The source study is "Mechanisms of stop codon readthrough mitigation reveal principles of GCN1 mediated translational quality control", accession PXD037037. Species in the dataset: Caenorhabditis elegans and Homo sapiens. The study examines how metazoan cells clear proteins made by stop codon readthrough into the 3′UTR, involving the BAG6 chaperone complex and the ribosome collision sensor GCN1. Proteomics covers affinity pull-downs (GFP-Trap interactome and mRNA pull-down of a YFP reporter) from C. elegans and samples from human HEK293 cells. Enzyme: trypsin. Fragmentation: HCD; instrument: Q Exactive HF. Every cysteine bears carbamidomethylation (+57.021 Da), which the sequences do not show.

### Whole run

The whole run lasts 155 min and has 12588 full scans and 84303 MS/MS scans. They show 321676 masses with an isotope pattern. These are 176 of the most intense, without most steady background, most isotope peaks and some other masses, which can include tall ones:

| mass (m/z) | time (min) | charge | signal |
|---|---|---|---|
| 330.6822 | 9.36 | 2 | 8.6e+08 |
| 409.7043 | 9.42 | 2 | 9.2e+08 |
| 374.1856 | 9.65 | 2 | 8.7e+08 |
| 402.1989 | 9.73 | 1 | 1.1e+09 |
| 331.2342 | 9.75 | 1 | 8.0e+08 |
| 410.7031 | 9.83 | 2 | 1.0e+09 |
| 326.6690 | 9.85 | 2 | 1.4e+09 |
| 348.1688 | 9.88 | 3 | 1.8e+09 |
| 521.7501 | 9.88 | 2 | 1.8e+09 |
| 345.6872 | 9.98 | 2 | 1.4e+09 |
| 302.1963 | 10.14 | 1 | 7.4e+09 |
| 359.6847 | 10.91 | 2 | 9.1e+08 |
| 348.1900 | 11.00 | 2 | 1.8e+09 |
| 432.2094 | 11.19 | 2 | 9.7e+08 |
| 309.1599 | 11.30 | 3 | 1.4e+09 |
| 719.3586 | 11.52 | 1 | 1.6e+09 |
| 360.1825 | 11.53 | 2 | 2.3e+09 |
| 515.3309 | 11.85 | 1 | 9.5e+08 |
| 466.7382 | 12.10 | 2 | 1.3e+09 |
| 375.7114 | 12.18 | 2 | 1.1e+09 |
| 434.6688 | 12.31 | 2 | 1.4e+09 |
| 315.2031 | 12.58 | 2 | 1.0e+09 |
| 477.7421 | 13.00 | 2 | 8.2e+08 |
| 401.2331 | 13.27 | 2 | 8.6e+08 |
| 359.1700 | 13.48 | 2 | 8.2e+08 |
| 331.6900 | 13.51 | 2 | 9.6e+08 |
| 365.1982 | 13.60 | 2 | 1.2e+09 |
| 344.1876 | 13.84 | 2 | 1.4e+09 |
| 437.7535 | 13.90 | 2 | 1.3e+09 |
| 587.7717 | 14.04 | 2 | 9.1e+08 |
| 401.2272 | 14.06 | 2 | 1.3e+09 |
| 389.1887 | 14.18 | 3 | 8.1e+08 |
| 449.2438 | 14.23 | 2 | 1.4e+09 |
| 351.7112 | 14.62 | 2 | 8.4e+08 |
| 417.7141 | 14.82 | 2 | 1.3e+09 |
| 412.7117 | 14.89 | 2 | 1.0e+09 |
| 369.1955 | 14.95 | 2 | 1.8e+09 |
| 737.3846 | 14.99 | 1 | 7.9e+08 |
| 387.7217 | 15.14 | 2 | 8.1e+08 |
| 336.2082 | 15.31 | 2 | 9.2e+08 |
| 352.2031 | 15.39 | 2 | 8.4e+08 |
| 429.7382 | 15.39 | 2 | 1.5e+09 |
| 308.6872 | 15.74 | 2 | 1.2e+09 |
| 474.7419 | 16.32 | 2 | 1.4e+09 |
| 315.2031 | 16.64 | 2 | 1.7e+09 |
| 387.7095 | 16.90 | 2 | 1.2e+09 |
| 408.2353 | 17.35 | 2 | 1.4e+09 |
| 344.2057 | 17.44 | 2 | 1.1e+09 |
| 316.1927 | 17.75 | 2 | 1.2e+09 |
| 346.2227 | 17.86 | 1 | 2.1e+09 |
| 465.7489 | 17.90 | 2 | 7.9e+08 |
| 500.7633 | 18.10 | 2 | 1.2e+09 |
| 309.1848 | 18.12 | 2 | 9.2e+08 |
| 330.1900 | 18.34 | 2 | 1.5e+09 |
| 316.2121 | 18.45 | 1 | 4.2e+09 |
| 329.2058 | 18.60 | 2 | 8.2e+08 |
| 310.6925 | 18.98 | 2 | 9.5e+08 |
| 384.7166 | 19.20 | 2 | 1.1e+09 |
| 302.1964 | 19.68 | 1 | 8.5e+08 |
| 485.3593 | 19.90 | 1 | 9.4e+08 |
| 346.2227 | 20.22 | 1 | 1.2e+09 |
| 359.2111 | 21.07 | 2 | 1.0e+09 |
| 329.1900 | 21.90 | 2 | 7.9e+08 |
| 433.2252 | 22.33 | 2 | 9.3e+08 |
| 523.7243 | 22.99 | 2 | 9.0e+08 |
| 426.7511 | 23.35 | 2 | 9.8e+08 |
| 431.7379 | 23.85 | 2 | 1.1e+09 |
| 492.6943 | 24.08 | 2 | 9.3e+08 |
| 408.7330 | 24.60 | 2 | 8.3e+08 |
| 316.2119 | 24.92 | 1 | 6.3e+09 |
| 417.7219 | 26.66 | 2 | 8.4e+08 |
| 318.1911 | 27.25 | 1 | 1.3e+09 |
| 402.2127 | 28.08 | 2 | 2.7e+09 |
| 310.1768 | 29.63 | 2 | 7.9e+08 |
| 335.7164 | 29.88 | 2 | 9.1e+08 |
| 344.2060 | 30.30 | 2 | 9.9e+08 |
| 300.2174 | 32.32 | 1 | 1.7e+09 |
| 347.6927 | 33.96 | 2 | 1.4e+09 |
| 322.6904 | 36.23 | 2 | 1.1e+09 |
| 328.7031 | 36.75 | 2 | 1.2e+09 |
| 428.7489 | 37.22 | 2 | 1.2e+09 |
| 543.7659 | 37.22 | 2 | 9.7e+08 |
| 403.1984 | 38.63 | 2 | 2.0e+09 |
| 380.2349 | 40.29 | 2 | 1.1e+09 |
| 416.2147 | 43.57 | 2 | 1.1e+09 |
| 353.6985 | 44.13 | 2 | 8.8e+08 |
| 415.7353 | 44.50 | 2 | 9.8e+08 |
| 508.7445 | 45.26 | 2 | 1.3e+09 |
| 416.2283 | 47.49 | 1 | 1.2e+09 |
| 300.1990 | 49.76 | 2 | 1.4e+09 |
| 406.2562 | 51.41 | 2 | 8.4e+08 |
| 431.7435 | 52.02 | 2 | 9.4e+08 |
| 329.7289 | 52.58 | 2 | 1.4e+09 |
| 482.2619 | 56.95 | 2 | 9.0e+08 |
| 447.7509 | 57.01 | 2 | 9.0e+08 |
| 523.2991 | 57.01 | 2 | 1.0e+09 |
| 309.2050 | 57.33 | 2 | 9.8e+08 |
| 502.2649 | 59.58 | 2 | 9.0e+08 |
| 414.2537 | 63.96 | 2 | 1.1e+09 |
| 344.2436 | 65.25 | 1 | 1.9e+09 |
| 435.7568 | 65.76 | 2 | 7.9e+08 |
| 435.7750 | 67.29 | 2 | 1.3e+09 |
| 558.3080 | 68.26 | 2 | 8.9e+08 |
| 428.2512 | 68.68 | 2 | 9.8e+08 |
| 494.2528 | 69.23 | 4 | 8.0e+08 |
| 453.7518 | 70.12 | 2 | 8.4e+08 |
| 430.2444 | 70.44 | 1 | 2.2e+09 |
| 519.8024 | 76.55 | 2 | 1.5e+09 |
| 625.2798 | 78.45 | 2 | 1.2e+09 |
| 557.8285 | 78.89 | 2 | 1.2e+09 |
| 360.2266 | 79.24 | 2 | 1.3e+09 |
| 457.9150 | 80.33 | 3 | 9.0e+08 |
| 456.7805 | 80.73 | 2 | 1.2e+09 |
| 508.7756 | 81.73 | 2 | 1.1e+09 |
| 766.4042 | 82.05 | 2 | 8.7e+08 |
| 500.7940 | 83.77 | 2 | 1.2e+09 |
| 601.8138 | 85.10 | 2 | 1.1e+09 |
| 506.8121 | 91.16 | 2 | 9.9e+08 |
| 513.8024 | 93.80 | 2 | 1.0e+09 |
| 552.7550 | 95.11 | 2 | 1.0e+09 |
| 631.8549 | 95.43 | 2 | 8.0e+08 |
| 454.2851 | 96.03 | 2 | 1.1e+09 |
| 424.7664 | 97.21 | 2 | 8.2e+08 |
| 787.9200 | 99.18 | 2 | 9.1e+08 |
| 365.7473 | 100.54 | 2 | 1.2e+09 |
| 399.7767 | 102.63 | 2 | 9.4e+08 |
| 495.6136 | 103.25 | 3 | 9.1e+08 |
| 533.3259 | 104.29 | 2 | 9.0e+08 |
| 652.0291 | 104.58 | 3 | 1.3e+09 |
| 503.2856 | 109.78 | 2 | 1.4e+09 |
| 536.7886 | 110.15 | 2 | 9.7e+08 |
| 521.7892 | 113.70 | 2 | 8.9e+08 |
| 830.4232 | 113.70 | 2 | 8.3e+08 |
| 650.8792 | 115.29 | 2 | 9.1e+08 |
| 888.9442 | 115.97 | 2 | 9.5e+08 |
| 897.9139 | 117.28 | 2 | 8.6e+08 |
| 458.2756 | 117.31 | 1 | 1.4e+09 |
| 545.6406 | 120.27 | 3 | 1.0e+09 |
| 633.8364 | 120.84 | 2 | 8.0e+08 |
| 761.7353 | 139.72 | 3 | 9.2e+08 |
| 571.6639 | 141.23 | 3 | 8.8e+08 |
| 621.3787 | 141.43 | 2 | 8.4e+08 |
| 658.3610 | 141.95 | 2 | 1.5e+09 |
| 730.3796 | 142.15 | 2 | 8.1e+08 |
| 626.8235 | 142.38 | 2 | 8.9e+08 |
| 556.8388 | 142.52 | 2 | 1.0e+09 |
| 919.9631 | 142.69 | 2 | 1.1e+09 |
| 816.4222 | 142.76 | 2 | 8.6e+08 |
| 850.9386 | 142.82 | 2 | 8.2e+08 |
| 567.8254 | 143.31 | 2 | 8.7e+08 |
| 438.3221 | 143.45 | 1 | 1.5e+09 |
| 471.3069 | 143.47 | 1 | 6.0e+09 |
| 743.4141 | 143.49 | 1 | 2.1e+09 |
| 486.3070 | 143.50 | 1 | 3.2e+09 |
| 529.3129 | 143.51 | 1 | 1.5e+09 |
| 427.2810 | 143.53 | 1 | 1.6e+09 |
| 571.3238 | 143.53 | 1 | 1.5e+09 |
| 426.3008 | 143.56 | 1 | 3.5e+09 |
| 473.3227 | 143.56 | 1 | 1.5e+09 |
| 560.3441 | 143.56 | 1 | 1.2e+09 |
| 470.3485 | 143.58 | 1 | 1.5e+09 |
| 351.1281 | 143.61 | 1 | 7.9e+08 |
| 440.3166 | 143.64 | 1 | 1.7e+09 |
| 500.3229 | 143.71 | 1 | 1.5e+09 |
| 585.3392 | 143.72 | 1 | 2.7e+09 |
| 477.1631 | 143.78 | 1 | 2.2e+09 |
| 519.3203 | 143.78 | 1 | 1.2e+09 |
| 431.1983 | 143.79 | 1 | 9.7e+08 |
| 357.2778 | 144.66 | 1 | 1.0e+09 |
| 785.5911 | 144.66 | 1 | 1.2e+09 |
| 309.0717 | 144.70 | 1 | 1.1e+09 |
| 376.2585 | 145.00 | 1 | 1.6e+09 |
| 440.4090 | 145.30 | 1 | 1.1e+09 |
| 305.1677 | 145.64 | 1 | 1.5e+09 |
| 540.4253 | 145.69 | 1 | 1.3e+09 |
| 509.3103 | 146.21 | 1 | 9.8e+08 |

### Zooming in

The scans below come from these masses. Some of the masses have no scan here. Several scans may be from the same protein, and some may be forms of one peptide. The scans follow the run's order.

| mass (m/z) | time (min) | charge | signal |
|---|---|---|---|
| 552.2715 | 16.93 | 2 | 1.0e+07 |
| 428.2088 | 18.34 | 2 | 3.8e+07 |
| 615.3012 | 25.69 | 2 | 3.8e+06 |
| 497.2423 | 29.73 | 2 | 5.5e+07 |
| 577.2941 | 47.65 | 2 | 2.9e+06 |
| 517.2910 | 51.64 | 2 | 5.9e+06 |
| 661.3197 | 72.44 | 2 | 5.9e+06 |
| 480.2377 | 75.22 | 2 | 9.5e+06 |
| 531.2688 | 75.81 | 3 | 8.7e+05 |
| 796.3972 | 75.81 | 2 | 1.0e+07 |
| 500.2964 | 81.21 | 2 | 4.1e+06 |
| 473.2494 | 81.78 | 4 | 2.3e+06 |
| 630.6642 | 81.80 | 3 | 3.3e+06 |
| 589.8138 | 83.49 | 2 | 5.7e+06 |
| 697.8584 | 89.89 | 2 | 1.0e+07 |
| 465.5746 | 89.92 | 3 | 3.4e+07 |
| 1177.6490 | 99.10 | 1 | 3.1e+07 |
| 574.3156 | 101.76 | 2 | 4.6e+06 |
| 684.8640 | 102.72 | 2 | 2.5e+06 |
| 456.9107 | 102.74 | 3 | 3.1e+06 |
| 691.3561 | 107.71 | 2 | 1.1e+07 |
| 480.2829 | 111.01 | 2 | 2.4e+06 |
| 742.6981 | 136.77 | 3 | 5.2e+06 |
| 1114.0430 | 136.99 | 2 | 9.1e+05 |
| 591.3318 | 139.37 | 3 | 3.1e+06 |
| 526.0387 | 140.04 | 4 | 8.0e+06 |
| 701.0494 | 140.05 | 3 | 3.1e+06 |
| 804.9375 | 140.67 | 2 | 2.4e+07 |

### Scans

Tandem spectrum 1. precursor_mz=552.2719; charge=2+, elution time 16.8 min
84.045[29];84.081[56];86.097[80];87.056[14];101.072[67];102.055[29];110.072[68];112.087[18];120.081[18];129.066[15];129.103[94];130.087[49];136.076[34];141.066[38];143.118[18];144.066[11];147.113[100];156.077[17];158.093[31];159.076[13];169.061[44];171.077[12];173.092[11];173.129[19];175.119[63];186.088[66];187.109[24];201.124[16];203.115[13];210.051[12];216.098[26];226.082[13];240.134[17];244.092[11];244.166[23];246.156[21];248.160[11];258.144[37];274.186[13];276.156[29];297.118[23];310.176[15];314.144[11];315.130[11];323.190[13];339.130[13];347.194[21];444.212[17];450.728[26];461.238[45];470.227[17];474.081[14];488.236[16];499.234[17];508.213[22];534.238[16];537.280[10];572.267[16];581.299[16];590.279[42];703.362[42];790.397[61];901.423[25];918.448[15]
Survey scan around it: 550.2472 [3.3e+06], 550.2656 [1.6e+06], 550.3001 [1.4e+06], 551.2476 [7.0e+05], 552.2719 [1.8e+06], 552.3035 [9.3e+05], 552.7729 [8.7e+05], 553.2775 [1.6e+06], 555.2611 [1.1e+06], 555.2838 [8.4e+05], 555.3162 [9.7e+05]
Peak annotations: y1 at 147.113 | y2 at 276.156 | y3 at 347.194 | y4 at 461.238 | y5 at 590.279 | y6 at 703.362 | y7 at 790.397 | y8 at 918.448 | b2 at 186.088 | b3 at 314.144 | y1-H2O at 129.103 | y1-NH3 at 130.087 | y2-H2O at 258.144 | y4-NH3 at 444.212 | y5-H2O at 572.267 | y8-NH3 at 901.423 | y8-H2O^2 at 450.728 | b2-NH3 at 169.061 | b3-NH3 at 297.118 | a2 at 158.093 | SL-CO internal at 173.129 | SL internal at 201.124 | QS internal at 216.098 | EN-H2O internal at 226.082 | EN internal at 244.092 | ENA internal at 315.130 | E-H2O immonium at 84.045 | K-NH3 immonium at 84.081 | L/I immonium at 86.097 | N immonium at 87.056 | Q immonium at 101.072 | E immonium at 102.055
Suggested sequence: ANQSLENAEK 99%

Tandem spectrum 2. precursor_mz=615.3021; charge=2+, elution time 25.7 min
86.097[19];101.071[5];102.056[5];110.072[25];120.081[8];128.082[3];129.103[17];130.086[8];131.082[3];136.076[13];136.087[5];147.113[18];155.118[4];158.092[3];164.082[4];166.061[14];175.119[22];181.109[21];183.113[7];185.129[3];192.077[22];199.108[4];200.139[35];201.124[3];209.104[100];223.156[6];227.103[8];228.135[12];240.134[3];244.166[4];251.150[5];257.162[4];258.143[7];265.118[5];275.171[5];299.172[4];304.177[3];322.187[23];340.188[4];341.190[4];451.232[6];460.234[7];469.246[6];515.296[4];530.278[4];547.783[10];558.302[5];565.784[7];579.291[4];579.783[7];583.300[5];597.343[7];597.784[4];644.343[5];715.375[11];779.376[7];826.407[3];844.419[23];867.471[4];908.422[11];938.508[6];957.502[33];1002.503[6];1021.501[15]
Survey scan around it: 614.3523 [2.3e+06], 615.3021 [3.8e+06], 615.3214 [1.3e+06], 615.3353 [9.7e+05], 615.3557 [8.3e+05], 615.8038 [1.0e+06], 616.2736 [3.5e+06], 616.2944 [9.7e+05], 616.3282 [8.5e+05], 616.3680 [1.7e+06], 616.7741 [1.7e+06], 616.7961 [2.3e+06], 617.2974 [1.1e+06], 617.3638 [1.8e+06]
Peak annotations: y1 at 175.119 | y5 at 579.291 | y7 at 779.376 | y8 at 908.422 | y9 at 1021.501 | y10^2 at 579.783 | b2 at 209.104 | b3 at 322.187 | b4 at 451.232 | y1-NH3 at 158.092 | y2-NH3 at 257.162 | y5-CH4SO at 515.296 | y7-CH4SO at 715.375 | y8-CH4SO at 844.419 | y9-CH4SO at 957.502 | y10-CH4SO^2 at 547.783 | b3-H2O at 304.177 | a2 at 181.109 | p-CH4SO^2 at 583.300 | HL-CO internal at 223.156 | HL internal at 251.150 | L/I immonium at 86.097 | E immonium at 102.056 | H immonium at 110.072
Suggested sequence: AHLEAESM(ox)AVR 99%

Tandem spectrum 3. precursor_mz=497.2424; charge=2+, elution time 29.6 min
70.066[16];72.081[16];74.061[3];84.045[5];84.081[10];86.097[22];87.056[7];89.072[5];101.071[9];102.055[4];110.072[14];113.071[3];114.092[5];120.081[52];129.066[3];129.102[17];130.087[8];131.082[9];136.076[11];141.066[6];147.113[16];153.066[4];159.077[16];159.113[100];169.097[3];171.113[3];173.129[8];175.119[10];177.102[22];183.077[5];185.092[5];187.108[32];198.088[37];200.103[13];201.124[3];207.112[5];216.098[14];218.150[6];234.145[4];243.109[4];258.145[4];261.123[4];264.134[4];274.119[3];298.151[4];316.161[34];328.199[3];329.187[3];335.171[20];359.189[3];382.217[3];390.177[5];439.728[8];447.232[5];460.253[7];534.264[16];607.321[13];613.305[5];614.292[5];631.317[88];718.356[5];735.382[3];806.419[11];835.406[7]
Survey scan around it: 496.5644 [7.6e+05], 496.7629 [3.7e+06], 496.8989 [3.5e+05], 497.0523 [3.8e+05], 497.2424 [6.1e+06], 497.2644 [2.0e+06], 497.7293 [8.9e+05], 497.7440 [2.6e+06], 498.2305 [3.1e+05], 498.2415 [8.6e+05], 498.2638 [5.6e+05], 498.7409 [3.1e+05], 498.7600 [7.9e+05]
Peak annotations: y1 at 175.119 | y4 at 447.232 | y5 at 534.264 | y6 at 631.317 | y6^2 at 316.161 | y8 at 835.406 | b2 at 159.077 | b3 at 216.098 | y6-H2O at 613.305 | y6-NH3 at 614.292 | b2-H2O at 141.066 | b3-H2O at 198.088 | a2 at 131.082 | PS internal at 185.092 | P immonium at 70.066 | T immonium at 74.061 | N immonium at 87.056 | F immonium at 120.081
Suggested sequence: ASGFPSTNGR 99%

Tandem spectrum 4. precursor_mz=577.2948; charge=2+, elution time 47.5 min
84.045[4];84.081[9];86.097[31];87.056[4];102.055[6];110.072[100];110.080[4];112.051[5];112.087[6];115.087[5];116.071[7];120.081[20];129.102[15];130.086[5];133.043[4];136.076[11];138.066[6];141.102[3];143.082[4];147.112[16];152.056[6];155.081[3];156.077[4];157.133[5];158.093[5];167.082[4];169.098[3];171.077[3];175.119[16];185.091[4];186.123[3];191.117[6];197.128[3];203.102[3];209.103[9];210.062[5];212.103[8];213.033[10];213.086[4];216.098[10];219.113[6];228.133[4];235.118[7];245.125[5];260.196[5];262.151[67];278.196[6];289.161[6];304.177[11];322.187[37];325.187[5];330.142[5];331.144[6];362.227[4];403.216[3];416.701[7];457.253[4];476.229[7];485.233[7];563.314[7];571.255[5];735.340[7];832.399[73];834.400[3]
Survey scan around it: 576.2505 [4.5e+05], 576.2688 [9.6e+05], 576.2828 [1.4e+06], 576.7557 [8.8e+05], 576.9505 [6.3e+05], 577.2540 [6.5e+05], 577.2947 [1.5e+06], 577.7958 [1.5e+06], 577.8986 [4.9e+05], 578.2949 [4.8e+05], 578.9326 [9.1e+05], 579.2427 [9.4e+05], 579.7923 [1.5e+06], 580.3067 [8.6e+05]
Peak annotations: -
Suggested sequence: no confident match

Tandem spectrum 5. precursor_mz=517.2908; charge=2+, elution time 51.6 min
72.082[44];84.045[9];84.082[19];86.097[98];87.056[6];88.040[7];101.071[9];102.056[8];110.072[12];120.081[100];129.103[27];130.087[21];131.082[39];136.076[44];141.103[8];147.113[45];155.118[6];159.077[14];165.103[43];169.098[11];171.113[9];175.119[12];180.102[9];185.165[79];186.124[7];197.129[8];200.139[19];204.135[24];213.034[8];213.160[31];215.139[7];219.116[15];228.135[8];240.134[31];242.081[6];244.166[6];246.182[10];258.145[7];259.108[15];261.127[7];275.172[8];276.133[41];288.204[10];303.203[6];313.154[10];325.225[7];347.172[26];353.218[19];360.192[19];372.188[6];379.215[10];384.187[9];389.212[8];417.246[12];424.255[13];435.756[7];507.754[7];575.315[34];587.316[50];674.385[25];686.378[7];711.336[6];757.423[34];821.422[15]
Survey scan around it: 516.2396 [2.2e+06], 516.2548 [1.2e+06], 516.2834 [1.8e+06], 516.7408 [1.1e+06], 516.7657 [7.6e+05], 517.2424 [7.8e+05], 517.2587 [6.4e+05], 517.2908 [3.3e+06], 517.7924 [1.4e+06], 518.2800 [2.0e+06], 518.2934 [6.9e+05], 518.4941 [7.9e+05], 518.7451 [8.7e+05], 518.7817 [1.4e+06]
Peak annotations: y1 at 147.113 | y2 at 204.135 | y3 at 303.203 | y5 at 417.246 | y7 at 575.315 | y8 at 674.385 | y9 at 821.422 | b2 at 213.160 | b3 at 360.192 | y1-H2O at 129.103 | y1-NH3 at 130.087 | y2-H2O at 186.124 | y9-CH4SO at 757.423 | a2 at 185.165 | VGT-H2O internal at 240.134 | VGT internal at 258.145 | V immonium at 72.082 | K-NH3 immonium at 84.082 | L/I immonium at 86.097
Suggested sequence: VIM(ox)VGTGGVGK 99%

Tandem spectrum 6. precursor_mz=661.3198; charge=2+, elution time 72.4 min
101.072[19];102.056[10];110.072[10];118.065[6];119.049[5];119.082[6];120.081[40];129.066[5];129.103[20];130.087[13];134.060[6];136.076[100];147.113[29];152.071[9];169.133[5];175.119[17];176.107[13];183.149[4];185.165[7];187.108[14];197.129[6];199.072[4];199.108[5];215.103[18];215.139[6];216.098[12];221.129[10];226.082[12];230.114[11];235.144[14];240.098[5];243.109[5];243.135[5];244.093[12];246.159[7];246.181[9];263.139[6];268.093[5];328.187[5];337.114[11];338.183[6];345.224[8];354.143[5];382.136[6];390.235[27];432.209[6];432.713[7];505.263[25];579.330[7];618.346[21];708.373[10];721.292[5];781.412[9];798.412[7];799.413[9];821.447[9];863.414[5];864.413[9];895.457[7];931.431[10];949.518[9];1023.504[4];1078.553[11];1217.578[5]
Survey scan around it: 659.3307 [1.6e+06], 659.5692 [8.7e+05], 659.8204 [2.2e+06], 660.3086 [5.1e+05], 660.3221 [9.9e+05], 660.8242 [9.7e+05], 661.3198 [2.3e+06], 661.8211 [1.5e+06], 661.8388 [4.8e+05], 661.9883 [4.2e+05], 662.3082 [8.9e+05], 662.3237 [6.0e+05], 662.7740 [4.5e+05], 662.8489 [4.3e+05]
Peak annotations: y1 at 147.113 | y4 at 579.330 | y5 at 708.373 | y6 at 821.447 | y7 at 949.518 | y8 at 1078.553 | b2 at 244.093 | y1-H2O at 129.103 | y1-NH3 at 130.087 | b2-H2O at 226.082 | a1 at 101.072 | a2 at 216.098 | E immonium at 102.056 | F immonium at 120.081
Suggested sequence: QDEQIERFEK 85%; other 15%

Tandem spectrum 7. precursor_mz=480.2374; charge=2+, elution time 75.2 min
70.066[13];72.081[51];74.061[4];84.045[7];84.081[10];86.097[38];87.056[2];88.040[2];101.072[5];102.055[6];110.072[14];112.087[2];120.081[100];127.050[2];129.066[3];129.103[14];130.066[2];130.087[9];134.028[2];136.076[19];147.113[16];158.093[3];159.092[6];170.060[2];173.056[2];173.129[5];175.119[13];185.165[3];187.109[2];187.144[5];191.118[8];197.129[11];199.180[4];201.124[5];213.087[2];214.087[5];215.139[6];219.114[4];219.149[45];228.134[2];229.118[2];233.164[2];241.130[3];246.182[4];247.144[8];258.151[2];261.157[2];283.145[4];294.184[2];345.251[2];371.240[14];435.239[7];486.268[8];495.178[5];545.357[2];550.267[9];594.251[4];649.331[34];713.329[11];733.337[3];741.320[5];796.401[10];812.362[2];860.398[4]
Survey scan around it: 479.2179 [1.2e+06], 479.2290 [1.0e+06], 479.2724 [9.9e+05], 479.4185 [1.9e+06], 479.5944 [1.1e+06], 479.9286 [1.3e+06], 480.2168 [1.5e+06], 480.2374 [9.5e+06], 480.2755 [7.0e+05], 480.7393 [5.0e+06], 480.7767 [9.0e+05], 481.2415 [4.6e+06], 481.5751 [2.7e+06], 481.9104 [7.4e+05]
Peak annotations: y1 at 175.119 | y3 at 435.239 | y4 at 550.267 | y5 at 713.329 | y6 at 860.398 | b2 at 247.144 | y1-NH3 at 158.093 | y3-CH4SO at 371.240 | y4-CH4SO at 486.268 | y5-CH4SO at 649.331 | y6-CH4SO at 796.401 | a2 at 219.149 | DL-CO internal at 201.124 | DL internal at 229.118 | V immonium at 72.081 | L/I immonium at 86.097 | D immonium at 88.040 | R-NH3 immonium at 112.087 | F immonium at 120.081 | Y immonium at 136.076
Suggested sequence: VFYDLM(ox)R 99%

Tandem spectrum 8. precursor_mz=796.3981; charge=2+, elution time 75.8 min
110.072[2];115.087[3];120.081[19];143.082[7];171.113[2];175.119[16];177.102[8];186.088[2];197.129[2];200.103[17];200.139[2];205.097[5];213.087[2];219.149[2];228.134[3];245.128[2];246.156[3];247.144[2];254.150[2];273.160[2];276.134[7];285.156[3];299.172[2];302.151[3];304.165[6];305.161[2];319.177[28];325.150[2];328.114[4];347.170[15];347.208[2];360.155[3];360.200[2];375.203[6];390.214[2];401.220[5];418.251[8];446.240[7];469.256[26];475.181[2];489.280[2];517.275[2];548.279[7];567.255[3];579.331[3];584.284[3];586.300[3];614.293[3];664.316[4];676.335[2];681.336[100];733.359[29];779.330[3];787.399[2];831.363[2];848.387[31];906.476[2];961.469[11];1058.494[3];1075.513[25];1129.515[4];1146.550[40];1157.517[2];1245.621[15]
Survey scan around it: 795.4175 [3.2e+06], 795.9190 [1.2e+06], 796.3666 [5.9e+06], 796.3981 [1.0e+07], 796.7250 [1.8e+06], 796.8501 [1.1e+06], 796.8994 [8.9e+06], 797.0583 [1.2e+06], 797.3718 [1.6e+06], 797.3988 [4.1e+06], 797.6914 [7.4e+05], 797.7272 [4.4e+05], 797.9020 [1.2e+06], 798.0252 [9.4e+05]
Peak annotations: y1 at 175.119 | y2 at 246.156 | y3 at 360.200 | y5 at 548.279 | y6 at 676.335 | y7 at 733.359 | y8 at 848.387 | y9 at 961.469 | y10 at 1075.513 | y11 at 1146.550 | y12 at 1245.621 | b2 at 143.082 | b3 at 200.103 | b4 at 347.170 | b5 at 446.240 | b6 at 517.275 | y8-NH3 at 831.363 | y10-NH3 at 1058.494 | y11-NH3 at 1129.515 | b7-NH3 at 614.293 | a2 at 115.087 | a4 at 319.177 | a6 at 489.280 | VA internal at 171.113 | GF-CO internal at 177.102 | AN internal at 186.088 | NI-CO internal at 200.139 | GF internal at 205.097 | FV-CO internal at 219.149 | NI internal at 228.134 | FV internal at 247.144 | AGF internal at 276.134 | VAN internal at 285.156 | ANI internal at 299.172 | GFV internal at 304.165 | AGFV internal at 375.203 | F immonium at 120.081
Suggested sequence: AAGFVANIDGQSTNAR 99%

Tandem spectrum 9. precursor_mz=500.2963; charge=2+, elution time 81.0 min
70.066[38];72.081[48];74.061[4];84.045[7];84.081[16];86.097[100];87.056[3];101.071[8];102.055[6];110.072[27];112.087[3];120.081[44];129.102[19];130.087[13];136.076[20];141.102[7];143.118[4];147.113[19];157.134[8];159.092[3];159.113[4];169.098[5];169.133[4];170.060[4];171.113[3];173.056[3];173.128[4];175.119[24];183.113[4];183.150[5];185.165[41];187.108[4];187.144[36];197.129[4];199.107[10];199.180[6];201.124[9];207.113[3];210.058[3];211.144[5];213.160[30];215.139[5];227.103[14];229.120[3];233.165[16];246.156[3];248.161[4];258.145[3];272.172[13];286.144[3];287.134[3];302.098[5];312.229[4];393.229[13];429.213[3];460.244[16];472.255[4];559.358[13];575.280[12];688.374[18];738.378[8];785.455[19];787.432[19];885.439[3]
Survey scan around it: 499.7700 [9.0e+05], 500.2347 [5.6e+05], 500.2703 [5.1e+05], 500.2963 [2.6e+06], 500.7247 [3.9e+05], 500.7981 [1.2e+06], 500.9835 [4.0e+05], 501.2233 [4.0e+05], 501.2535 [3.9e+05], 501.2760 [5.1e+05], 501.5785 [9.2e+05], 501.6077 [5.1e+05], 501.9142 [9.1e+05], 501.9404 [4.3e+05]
Peak annotations: y1 at 175.119 | y5 at 575.280 | y7 at 787.432 | b2 at 213.160 | b3 at 312.229 | y2-NH3 at 287.134 | a2 at 185.165 | V immonium at 72.081 | E-H2O immonium at 84.045 | L/I immonium at 86.097 | E immonium at 102.055 | R-NH3 immonium at 112.087
Suggested sequence: VLVIDGVER 98%

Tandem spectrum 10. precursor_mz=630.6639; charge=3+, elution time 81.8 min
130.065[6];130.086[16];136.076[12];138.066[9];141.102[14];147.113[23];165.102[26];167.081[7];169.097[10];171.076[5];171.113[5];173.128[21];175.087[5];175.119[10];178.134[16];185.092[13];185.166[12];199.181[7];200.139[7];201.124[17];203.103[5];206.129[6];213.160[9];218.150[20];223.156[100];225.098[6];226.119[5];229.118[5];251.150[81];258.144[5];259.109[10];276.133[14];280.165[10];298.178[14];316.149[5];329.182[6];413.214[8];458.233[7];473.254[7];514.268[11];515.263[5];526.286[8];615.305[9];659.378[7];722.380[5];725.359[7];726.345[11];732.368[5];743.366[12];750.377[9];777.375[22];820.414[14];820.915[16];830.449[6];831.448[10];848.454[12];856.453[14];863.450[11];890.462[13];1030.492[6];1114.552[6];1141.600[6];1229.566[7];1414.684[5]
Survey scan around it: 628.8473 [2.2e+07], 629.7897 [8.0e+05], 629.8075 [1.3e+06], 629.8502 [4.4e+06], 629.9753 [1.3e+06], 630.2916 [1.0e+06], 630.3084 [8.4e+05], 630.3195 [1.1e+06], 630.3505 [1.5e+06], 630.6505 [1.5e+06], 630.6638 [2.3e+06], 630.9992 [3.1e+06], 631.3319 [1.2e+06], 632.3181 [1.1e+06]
Peak annotations: y1 at 147.113 | y2 at 218.150 | y7 at 777.375 | y8 at 890.462 | y9^2 at 514.268 | y10 at 1114.552 | y11 at 1229.566 | y15^2 at 820.414 | b2 at 251.150 | b8 at 863.450 | y1-NH3 at 130.086 | y2-H2O at 200.139 | y2-NH3 at 201.124 | y3-H2O at 329.182 | y4-NH3 at 458.233 | a2 at 223.156 | PS-H2O internal at 167.081 | PS internal at 185.092 | SH internal at 225.098 | LD internal at 229.118 | LPS-H2O internal at 280.165 | LPS internal at 298.178 | LDS internal at 316.149 | PSLLD internal at 526.286 | y15^2 iso1 at 820.915
Suggested sequence: HLPSLLDSHISTNQEAK 99%

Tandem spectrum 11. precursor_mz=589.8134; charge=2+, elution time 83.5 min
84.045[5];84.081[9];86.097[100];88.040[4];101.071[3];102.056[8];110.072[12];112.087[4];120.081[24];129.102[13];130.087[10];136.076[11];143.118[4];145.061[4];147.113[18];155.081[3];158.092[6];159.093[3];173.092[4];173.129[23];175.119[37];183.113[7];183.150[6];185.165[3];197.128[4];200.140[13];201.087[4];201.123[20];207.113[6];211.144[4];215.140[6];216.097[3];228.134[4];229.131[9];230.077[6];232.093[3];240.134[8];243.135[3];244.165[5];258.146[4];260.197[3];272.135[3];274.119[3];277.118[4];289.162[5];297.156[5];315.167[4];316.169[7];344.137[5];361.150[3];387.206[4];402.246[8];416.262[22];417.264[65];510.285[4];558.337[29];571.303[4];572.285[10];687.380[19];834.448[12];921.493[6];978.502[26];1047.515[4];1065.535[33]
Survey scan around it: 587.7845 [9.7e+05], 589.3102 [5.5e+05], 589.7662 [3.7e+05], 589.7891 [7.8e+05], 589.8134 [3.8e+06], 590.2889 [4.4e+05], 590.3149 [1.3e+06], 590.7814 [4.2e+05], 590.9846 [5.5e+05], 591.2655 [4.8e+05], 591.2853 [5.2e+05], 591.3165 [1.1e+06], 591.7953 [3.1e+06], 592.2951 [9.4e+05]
Peak annotations: y1 at 175.119 | y2 at 289.162 | y3 at 402.246 | y5 at 558.337 | y6 at 687.380 | y7 at 834.448 | y9 at 978.502 | y10 at 1065.535 | b2 at 201.123 | b3 at 258.146 | y1-NH3 at 158.092 | y2-NH3 at 272.135 | y10-H2O at 1047.515 | b2-H2O at 183.113 | b3-H2O at 240.134 | a2 at 173.129 | SG internal at 145.061 | IN-CO internal at 200.140 | IN internal at 228.134 | SGS internal at 232.093 | FE internal at 277.118 | E-H2O immonium at 84.045 | L/I immonium at 86.097 | E immonium at 102.056 | R-NH3 immonium at 112.087 | F immonium at 120.081
Suggested sequence: ISGSFEGVINR 99%

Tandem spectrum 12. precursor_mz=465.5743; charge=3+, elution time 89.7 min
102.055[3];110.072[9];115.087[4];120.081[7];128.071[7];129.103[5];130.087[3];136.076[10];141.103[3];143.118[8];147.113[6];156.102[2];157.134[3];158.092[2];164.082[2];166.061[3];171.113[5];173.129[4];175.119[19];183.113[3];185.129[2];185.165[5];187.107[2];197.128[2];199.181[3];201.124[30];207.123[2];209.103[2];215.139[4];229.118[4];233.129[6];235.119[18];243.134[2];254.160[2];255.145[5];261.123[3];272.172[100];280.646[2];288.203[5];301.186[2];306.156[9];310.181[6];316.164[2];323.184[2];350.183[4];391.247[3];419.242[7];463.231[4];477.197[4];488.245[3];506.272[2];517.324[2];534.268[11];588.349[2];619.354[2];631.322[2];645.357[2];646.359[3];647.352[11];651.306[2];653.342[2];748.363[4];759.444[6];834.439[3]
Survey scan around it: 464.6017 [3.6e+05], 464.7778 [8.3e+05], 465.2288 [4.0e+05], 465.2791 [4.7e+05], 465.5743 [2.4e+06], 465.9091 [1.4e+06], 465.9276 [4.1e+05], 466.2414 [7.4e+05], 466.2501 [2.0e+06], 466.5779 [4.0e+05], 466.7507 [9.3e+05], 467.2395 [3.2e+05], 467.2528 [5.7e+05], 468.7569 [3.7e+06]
Peak annotations: y1 at 175.119 | y2 at 272.172 | y4 at 488.245 | y5 at 651.306 | y6 at 748.363 | b2 at 229.118 | b4 at 463.231 | b5 at 534.268 | b6 at 647.352 | y1-NH3 at 158.092 | y2-H2O at 254.160 | y2-NH3 at 255.145 | a2 at 201.124 | a5 at 506.272 | a6 at 619.354 | AL-CO internal at 157.134 | AL internal at 185.129 | PH-CO internal at 207.123 | HA internal at 209.103 | PY-CO internal at 233.129 | PH internal at 235.119 | PY internal at 261.123 | PHA internal at 306.156 | LPHA internal at 419.242 | PYTD internal at 477.197 | H immonium at 110.072 | Y immonium at 136.076
Suggested sequence: DLPHALPYTDPR 99%

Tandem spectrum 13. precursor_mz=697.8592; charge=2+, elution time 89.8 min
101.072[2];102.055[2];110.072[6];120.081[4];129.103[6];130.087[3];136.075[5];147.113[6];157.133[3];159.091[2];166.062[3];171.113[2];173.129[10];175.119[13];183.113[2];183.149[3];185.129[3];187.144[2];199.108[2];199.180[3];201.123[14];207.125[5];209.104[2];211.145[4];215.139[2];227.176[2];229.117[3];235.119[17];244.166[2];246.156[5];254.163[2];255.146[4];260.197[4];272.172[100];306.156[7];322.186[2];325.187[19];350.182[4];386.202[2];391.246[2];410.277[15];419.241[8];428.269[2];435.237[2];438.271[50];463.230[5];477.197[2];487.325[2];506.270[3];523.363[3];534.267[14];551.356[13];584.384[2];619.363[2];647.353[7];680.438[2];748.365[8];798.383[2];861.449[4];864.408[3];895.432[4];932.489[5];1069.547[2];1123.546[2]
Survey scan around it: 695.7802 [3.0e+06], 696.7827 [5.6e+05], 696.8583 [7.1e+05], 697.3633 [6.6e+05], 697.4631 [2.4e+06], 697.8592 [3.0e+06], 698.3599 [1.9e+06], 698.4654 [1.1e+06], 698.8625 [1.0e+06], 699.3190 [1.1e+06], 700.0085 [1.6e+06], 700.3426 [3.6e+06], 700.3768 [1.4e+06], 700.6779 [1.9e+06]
Same neutral mass as scan 12, in a different charge state and at about the same time. The peaks in common include scan 12's b2, b4, b5, b6, y1, y2 and y6.
Peak annotations: y1 at 175.119 | y2 at 272.172 | y6 at 748.365 | y7 at 861.449 | y8 at 932.489 | y9 at 1069.547 | b2 at 229.117 | b4 at 463.230 | b5 at 534.267 | b6 at 647.353 | b10 at 1123.546 | y2-H2O at 254.163 | y2-NH3 at 255.146 | a2 at 201.123 | a4 at 435.237 | a5 at 506.270 | AL-CO internal at 157.133 | LP-CO internal at 183.149 | AL internal at 185.129 | PH-CO internal at 207.125 | HA internal at 209.104 | LP internal at 211.145 | PH internal at 235.119 | PHA internal at 306.156 | HAL internal at 322.186 | LPHA internal at 419.241 | PYTD internal at 477.197 | H immonium at 110.072 | Y immonium at 136.075
Suggested sequence: DLPHALPYTDPR 99%

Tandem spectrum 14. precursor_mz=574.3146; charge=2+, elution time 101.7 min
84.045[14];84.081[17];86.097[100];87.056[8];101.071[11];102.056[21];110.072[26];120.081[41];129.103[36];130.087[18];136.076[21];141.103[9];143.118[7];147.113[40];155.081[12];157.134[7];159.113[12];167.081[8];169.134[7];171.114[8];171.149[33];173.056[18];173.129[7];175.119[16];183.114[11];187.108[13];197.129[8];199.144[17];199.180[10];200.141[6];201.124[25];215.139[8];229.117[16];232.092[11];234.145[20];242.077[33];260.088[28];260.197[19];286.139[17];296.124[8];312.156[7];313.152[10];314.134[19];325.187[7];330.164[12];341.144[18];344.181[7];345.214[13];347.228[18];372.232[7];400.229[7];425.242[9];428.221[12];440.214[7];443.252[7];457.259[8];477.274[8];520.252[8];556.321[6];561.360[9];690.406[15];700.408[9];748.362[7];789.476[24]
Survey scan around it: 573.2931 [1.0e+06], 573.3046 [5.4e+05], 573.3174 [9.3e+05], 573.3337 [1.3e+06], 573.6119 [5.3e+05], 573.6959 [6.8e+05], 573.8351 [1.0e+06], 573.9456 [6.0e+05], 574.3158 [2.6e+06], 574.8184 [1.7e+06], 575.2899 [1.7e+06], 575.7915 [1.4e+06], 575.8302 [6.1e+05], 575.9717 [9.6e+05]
Peak annotations: y1 at 147.113 | y2 at 234.145 | y3 at 347.228 | y5 at 561.360 | y6 at 690.406 | y7 at 789.476 | b2 at 173.056 | b3 at 260.088 | y1-H2O at 129.103 | y1-NH3 at 130.087 | b3-H2O at 242.077 | b4-H2O at 341.144 | b5-H2O at 440.214 | a3 at 232.092 | VET-H2O internal at 312.156 | VET internal at 330.164 | ETI internal at 344.181 | VETI internal at 443.252 | E-H2O immonium at 84.045 | K-NH3 immonium at 84.081 | L/I immonium at 86.097 | E immonium at 102.056
Suggested sequence: DGSVVETIISK 99%

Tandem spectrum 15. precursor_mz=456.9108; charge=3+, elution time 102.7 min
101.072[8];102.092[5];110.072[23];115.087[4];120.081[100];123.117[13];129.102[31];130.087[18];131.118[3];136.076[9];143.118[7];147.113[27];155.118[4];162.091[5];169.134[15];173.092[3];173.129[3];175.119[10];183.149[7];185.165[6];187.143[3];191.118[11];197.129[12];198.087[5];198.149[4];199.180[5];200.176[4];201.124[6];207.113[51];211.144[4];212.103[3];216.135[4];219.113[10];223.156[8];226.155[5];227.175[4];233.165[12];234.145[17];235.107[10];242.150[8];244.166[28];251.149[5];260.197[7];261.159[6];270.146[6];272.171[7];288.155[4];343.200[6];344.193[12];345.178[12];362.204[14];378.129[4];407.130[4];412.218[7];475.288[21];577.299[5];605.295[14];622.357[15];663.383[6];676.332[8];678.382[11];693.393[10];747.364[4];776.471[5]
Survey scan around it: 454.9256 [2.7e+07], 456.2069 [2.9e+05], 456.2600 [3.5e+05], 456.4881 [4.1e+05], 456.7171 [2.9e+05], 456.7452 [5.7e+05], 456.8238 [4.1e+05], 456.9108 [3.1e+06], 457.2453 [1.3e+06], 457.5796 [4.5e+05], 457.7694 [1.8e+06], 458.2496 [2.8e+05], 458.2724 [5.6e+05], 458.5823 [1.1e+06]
Peak annotations: y1 at 147.113 | y2 at 234.145 | y3 at 362.204 | y4 at 475.288 | y5 at 622.357 | y6 at 693.393 | b3 at 343.200 | b5 at 605.295 | b6 at 676.332 | b7 at 747.364 | y1-H2O at 129.102 | y1-NH3 at 130.087 | y2-H2O at 216.135 | y3-H2O at 344.193 | y3-NH3 at 345.178 | y3-NH3^2 at 173.092 | b2-NH3 at 211.144 | a2 at 200.176 | a5 at 577.299 | FA-CO internal at 191.118 | FA internal at 219.113 | FI-CO internal at 233.165 | IQ internal at 242.150 | FI internal at 261.159 | DDF internal at 378.129 | Q immonium at 101.072 | F immonium at 120.081
Suggested sequence: KVDDFAAFIQSK 99%

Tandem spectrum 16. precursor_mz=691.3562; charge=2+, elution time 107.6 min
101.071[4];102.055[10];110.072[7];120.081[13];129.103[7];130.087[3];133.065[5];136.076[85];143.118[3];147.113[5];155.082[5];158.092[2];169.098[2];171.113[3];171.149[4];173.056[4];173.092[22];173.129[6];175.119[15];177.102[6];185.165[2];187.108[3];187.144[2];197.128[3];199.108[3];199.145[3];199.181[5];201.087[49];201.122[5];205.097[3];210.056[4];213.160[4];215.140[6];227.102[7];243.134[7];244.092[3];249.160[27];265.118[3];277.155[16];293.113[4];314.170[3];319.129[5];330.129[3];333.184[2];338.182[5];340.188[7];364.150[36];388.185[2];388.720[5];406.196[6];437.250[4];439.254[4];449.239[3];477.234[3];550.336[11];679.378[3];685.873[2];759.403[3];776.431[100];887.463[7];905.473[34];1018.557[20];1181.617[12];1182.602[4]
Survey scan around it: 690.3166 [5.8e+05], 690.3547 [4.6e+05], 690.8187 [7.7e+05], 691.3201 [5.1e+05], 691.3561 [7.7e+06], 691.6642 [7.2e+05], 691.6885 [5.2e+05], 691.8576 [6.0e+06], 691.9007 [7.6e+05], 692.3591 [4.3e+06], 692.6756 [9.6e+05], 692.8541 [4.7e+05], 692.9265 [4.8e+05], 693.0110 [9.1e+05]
Peak annotations: y1 at 175.119 | y2 at 338.182 | y3 at 437.250 | y4 at 550.336 | y5 at 679.378 | y6 at 776.431 | y6^2 at 388.720 | y7 at 905.473 | y8 at 1018.557 | y9 at 1181.617 | b2 at 201.087 | b3 at 364.150 | b4 at 477.234 | y1-NH3 at 158.092 | y6-NH3 at 759.403 | y7-H2O at 887.463 | a2 at 173.092 | a4 at 449.239 | IV-CO internal at 185.165 | EP-CO internal at 199.108 | IV internal at 213.160 | LE-CO internal at 215.140 | EP internal at 227.102 | LE internal at 243.134 | YL-CO internal at 249.160 | EY-CO internal at 265.118 | YL internal at 277.155 | EY internal at 293.113 | LEP internal at 340.188 | EYL-H2O internal at 388.185 | EYL internal at 406.196 | PEIV internal at 439.254 | E immonium at 102.055 | Y immonium at 136.076
Suggested sequence: AEYLEPEIVYR 99%

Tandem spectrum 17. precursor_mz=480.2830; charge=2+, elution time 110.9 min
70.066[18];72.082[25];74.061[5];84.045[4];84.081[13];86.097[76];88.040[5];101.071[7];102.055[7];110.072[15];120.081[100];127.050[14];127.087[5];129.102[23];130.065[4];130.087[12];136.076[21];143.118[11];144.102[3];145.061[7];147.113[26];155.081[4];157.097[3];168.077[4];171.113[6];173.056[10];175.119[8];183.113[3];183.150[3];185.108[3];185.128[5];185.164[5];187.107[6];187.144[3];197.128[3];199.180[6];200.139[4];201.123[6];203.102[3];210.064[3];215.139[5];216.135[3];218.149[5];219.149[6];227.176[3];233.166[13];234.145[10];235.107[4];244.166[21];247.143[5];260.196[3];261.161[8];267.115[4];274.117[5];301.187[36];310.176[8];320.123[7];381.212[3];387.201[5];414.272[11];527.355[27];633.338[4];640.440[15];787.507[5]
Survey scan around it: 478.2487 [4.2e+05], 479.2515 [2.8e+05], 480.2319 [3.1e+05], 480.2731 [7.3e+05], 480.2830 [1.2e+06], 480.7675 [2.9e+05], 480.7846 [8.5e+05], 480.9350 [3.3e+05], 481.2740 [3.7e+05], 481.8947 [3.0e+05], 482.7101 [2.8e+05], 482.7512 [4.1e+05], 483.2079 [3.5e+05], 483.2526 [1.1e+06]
Peak annotations: y1 at 147.113 | y2 at 244.166 | y3 at 301.187 | y4 at 414.272 | y5 at 527.355 | y6 at 640.440 | y7 at 787.507 | b2 at 173.056 | b3 at 320.123 | y1-H2O at 129.102 | y1-NH3 at 130.087 | a2 at 145.061 | GP-CO internal at 127.087 | IG-CO internal at 143.118 | GP internal at 155.081 | IG internal at 171.113 | IL-CO internal at 199.180 | IL internal at 227.176 | FI-CO internal at 233.166 | FI internal at 261.161 | P immonium at 70.066 | K-NH3 immonium at 84.081 | L/I immonium at 86.097 | D immonium at 88.040 | F immonium at 120.081
Suggested sequence: GDFILIGPK 99%

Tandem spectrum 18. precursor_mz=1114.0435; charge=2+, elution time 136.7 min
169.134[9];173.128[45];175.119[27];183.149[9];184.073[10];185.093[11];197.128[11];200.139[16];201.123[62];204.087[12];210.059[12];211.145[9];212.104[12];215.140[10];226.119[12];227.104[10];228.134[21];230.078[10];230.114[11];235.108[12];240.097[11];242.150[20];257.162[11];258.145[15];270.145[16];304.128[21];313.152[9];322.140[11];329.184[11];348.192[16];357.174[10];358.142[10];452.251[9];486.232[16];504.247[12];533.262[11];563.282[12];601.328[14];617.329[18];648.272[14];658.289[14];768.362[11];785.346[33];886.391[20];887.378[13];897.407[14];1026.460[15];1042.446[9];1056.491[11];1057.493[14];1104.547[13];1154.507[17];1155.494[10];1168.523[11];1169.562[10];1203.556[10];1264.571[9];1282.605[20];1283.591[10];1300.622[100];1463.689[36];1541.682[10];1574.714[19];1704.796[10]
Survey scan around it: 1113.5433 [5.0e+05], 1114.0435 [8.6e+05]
Peak annotations: y4 at 533.262 | y5 at 648.272 | y6 at 785.346 | y7 at 886.391 | y9 at 1056.491 | y10 at 1203.556 | y11 at 1300.622 | y12 at 1463.689 | y14 at 1704.796 | b2 at 201.123 | b3 at 348.192 | y2-H2O at 257.162 | y2-NH3 at 258.145 | y11-H2O at 1282.605 | y11-NH3 at 1283.591 | y13-NH3 at 1574.714 | b5-H2O at 504.247 | b6-H2O at 617.329 | a2 at 173.128 | p-H2O^2 at 1104.547 | LT-H2O internal at 197.128 | LT internal at 215.140 | FS internal at 235.108 | LQ internal at 242.150 | FSS-H2O internal at 304.128 | FSS internal at 322.140 | SLQ internal at 329.184 | y9 iso1 at 1057.493
Suggested sequence: TVFSSLQYPFGLTHDEEQK via the M+1 peak 99%

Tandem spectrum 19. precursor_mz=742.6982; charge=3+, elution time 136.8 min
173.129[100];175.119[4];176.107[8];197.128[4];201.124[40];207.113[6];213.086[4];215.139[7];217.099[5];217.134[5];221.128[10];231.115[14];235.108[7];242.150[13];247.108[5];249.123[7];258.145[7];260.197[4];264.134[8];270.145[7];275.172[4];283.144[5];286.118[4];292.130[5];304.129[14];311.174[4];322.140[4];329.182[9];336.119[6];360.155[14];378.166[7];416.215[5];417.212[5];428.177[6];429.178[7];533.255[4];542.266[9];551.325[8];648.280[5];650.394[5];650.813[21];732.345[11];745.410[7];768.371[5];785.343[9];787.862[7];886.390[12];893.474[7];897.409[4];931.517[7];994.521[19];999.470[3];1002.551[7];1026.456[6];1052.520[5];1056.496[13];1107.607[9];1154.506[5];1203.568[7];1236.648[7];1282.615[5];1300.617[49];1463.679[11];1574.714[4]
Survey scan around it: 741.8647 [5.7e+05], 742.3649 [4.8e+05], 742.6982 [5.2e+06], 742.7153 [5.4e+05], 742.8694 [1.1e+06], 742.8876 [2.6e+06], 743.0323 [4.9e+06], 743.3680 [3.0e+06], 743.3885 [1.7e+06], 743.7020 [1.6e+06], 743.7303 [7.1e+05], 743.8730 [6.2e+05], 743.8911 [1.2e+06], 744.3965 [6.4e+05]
Peak annotations: y2 at 275.172 | y4 at 533.255 | y5 at 648.280 | y6 at 785.343 | y7 at 886.390 | y8 at 999.470 | y9 at 1056.496 | y10 at 1203.568 | y11 at 1300.617 | y11^2 at 650.813 | y12 at 1463.679 | y12^2 at 732.345 | b2 at 201.124 | y2-NH3 at 258.145 | y11-H2O at 1282.615 | y13-NH3 at 1574.714 | y13-NH3^2 at 787.862 | b4-H2O at 417.212 | a2 at 173.129 | LT-H2O internal at 197.128 | FS-CO internal at 207.113 | LT internal at 215.139 | FS-H2O internal at 217.099 | FS internal at 235.108 | LQ internal at 242.150 | QY-CO internal at 264.134 | QY internal at 292.130 | FSS-H2O internal at 304.129 | SLQ-H2O internal at 311.174 | FSS internal at 322.140 | SLQ internal at 329.182 | SSLQ internal at 416.215
Suggested sequence: TVFSSLQYPFGLTHDEEQK 99%
Another precursor seems to contribute: FTEITNEVSGFIK [z=2] - b2 at 249.123 | y2 at 260.197 | b3 at 378.166 | y8 at 893.474 | y9 at 994.521 | y10 at 1107.607 | y11 at 1236.648

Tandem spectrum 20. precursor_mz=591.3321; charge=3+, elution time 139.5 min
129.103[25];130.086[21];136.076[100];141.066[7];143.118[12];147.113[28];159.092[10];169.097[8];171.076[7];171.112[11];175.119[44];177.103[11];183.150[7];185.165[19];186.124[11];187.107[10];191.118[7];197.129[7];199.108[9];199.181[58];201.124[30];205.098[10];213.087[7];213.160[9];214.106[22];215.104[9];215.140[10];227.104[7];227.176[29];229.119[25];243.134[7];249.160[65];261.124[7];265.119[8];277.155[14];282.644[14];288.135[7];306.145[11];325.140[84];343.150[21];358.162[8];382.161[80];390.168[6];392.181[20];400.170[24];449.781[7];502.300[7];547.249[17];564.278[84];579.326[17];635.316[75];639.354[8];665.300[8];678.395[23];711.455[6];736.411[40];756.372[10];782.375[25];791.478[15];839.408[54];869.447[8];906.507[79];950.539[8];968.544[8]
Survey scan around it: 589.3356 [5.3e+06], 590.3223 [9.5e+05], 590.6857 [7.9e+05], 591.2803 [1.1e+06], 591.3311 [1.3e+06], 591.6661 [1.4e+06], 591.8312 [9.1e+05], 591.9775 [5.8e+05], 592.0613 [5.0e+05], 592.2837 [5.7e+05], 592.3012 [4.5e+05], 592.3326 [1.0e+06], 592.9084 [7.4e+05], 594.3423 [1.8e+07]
Peak annotations: y1 at 147.113 | y5 at 502.300 | y6 at 639.354 | y7 at 736.411 | y9 at 950.539 | b2 at 227.176 | y1-H2O at 129.103 | y1-NH3 at 130.086 | y2-NH3 at 201.124 | a2 at 199.181 | GFT-H2O internal at 288.135 | GFT internal at 306.145 | Y immonium at 136.076
Suggested sequence: LLVEYGFTLPHNLGAK 90%
Another precursor seems to contribute: YIDIVQYIR [z=2] - y1 at 175.119 | b2 at 277.155 | b3 at 392.181 | y4 at 579.326 | y5 at 678.395 | y6 at 791.478 | y7 at 906.507

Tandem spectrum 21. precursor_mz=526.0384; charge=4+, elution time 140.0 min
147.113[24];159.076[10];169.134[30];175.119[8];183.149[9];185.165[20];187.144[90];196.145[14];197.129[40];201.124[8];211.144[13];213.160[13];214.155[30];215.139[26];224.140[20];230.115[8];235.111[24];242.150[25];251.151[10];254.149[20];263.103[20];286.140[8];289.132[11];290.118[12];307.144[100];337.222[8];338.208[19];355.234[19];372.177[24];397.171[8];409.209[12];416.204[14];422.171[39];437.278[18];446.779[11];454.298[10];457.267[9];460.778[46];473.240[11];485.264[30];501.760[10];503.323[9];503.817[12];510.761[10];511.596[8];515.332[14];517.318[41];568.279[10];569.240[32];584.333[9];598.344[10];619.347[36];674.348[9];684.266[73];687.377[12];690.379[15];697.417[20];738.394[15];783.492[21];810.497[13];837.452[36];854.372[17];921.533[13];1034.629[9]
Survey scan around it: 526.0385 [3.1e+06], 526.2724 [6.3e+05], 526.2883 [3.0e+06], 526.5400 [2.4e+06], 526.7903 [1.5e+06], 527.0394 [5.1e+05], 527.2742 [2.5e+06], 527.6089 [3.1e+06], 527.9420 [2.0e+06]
Peak annotations: y1 at 147.113 | y2 at 307.144 | y3 at 422.171 | y4 at 569.240 | y5 at 684.266 | y7 at 854.372 | b2 at 242.150 | b3 at 355.234 | b4 at 454.298 | y2-H2O at 289.132 | y2-NH3 at 290.118 | b2-H2O at 224.140 | b3-H2O at 337.222 | b3-NH3 at 338.208 | b4-NH3 at 437.278 | b7-H2O at 783.492 | b8-NH3 at 921.533 | b8-H2O^2 at 460.778 | b9-H2O^2 at 517.318 | a2 at 214.155 | PV-CO internal at 169.134 | IP-CO internal at 183.149 | IV-CO internal at 185.165 | PV internal at 197.129 | IP internal at 211.144 | IV internal at 213.160 | HI internal at 251.151 | PVG internal at 254.149 | DF internal at 263.103 | GID internal at 286.140 | PHH internal at 372.177 | IPHH internal at 485.264
Suggested sequence: QLIVIPHHIPVGIDFDCK 99%

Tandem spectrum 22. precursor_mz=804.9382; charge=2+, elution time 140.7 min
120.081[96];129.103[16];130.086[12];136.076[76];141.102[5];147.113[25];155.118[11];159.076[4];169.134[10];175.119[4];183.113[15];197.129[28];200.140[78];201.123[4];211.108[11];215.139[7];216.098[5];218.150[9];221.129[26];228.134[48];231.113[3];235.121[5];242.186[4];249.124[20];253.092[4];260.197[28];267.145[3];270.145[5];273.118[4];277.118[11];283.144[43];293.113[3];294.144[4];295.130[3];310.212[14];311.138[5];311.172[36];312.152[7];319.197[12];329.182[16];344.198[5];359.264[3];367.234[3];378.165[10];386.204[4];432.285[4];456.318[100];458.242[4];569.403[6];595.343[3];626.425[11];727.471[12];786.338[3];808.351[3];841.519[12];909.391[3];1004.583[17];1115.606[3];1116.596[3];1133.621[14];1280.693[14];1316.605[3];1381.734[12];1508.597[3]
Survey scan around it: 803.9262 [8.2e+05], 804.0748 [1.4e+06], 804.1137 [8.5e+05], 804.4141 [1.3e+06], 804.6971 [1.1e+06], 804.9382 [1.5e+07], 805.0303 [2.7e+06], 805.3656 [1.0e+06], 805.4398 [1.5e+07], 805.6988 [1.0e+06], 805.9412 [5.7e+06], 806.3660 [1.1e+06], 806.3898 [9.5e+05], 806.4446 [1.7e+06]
Peak annotations: y1 at 147.113 | y2 at 260.197 | y3 at 359.264 | y4 at 456.318 | y5 at 569.403 | y6 at 626.425 | y7 at 727.471 | y8 at 841.519 | y9 at 1004.583 | y10 at 1133.621 | y11 at 1280.693 | y12 at 1381.734 | b2 at 228.134 | b3 at 329.182 | y1-H2O at 129.103 | y1-NH3 at 130.086 | y2-H2O at 242.186 | y10-H2O at 1115.606 | y10-NH3 at 1116.596 | b2-NH3 at 211.108 | b3-H2O at 311.172 | b3-NH3 at 312.152 | b4-H2O at 458.242 | a2 at 200.140 | TG internal at 159.076 | PV-CO internal at 169.134 | PV internal at 197.129 | LT internal at 215.139 | NT internal at 216.098 | TF-CO internal at 221.129 | TF-H2O internal at 231.113 | TF internal at 249.124 | NTG internal at 273.118 | FE internal at 277.118 | EY internal at 293.113 | LPV internal at 310.212 | GLPV internal at 367.234 | TFE internal at 378.165 | NTGL internal at 386.204 | F immonium at 120.081 | Y immonium at 136.076
Suggested sequence: NLTFEYNTGLPVIK 99%
Another precursor seems to contribute: FYGTFDLDHSENFDEYLTAK [z=3] - y2 at 218.150 | b2 at 311.138 | y3 at 319.197 | y4 at 432.285 | y5 at 595.343 | y11 at 1316.605

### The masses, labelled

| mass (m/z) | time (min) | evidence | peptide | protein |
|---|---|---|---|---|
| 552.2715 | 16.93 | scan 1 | ANQSLENAEK | syf-3 |
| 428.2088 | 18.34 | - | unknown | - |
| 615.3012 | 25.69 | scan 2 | AHLEAESM(ox)AVR | algn-5 |
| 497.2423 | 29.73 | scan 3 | ASGFPSTNGR | Secreted protein (Q9XWU9) |
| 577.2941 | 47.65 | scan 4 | unknown | - |
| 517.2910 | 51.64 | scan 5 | VIM(ox)VGTGGVGK | ral-1 |
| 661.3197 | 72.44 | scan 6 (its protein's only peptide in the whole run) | QDEQIERFEK | ANKRD36C (rests on one peptide) |
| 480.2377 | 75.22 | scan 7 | VFYDLM(ox)R | ral-1 |
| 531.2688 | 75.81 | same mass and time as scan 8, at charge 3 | AAGFVANIDGQSTNAR | Secreted protein (Q9XWU9) |
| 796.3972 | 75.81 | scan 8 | AAGFVANIDGQSTNAR | Secreted protein (Q9XWU9) |
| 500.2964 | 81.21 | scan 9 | VLVIDGVER | vwa-8 |
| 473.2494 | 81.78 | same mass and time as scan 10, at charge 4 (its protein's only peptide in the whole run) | HLPSLLDSHISTNQEAK | mrpl-10 (rests on one peptide) |
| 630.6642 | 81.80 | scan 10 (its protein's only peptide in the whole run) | HLPSLLDSHISTNQEAK | mrpl-10 (rests on one peptide) |
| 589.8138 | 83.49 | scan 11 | ISGSFEGVINR | nid-1 |
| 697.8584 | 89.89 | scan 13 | DLPHALPYTDPR | hmt-1 |
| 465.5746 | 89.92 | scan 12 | DLPHALPYTDPR | hmt-1 |
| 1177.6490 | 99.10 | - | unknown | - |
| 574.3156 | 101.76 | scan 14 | DGSVVETIISK | acds-10 |
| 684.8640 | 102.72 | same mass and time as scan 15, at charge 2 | KVDDFAAFIQSK | DNA polymerase V (Q21210) |
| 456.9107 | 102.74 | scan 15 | KVDDFAAFIQSK | DNA polymerase V (Q21210) |
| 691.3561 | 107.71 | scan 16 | AEYLEPEIVYR | algn-5 |
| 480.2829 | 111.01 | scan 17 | GDFILIGPK | vwa-8 |
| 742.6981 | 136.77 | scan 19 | TVFSSLQYPFGLTHDEEQK | nid-1 |
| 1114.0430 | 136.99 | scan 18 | TVFSSLQYPFGLTHDEEQK via the M+1 peak | nid-1 |
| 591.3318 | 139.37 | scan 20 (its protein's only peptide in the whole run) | LLVEYGFTLPHNLGAK | set-29 (rests on one peptide) |
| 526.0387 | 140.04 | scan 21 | QLIVIPHHIPVGIDFDCK | nid-1 |
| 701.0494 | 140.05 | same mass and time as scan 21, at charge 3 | QLIVIPHHIPVGIDFDCK | nid-1 |
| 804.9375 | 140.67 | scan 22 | NLTFEYNTGLPVIK | hmt-1 |

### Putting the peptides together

- Scans 2 and 16: 2 peptides of dolichyl-phosphate beta-glucosyltransferase (algn-5, Q8WSL9). These scans cover residues 45-55 and 216-226 of its 339 residues.
- Scans 3 and 8: 2 peptides of Secreted protein (CELE_Y37D8A.19, Q9XWU9). These scans cover residues 38-53 and 83-92 of its 101 residues.
- Scans 5 and 7: 2 peptides of small monomeric GTPase (ral-1, H2L0Q6). These scans cover residues 61-71 and 212-218 of its 254 residues.
- Scans 9 and 17: 2 peptides of VWFA domain-containing protein (vwa-8, Q19346). These scans cover residues 145-153 and 399-407 of its 1804 residues.
- Scans 11, 18, 19 and 21: 3 peptides of Nidogen (nid-1, Q93791). These scans cover residues 405-415, 1310-1327 and 1484-1502 of its 1584 residues.
- Scans 12, 13 and 22: 2 peptides of Heavy metal tolerance factor 1 (hmt-1, G5EFD4). These scans cover residues 536-547 and 554-567 of its 801 residues.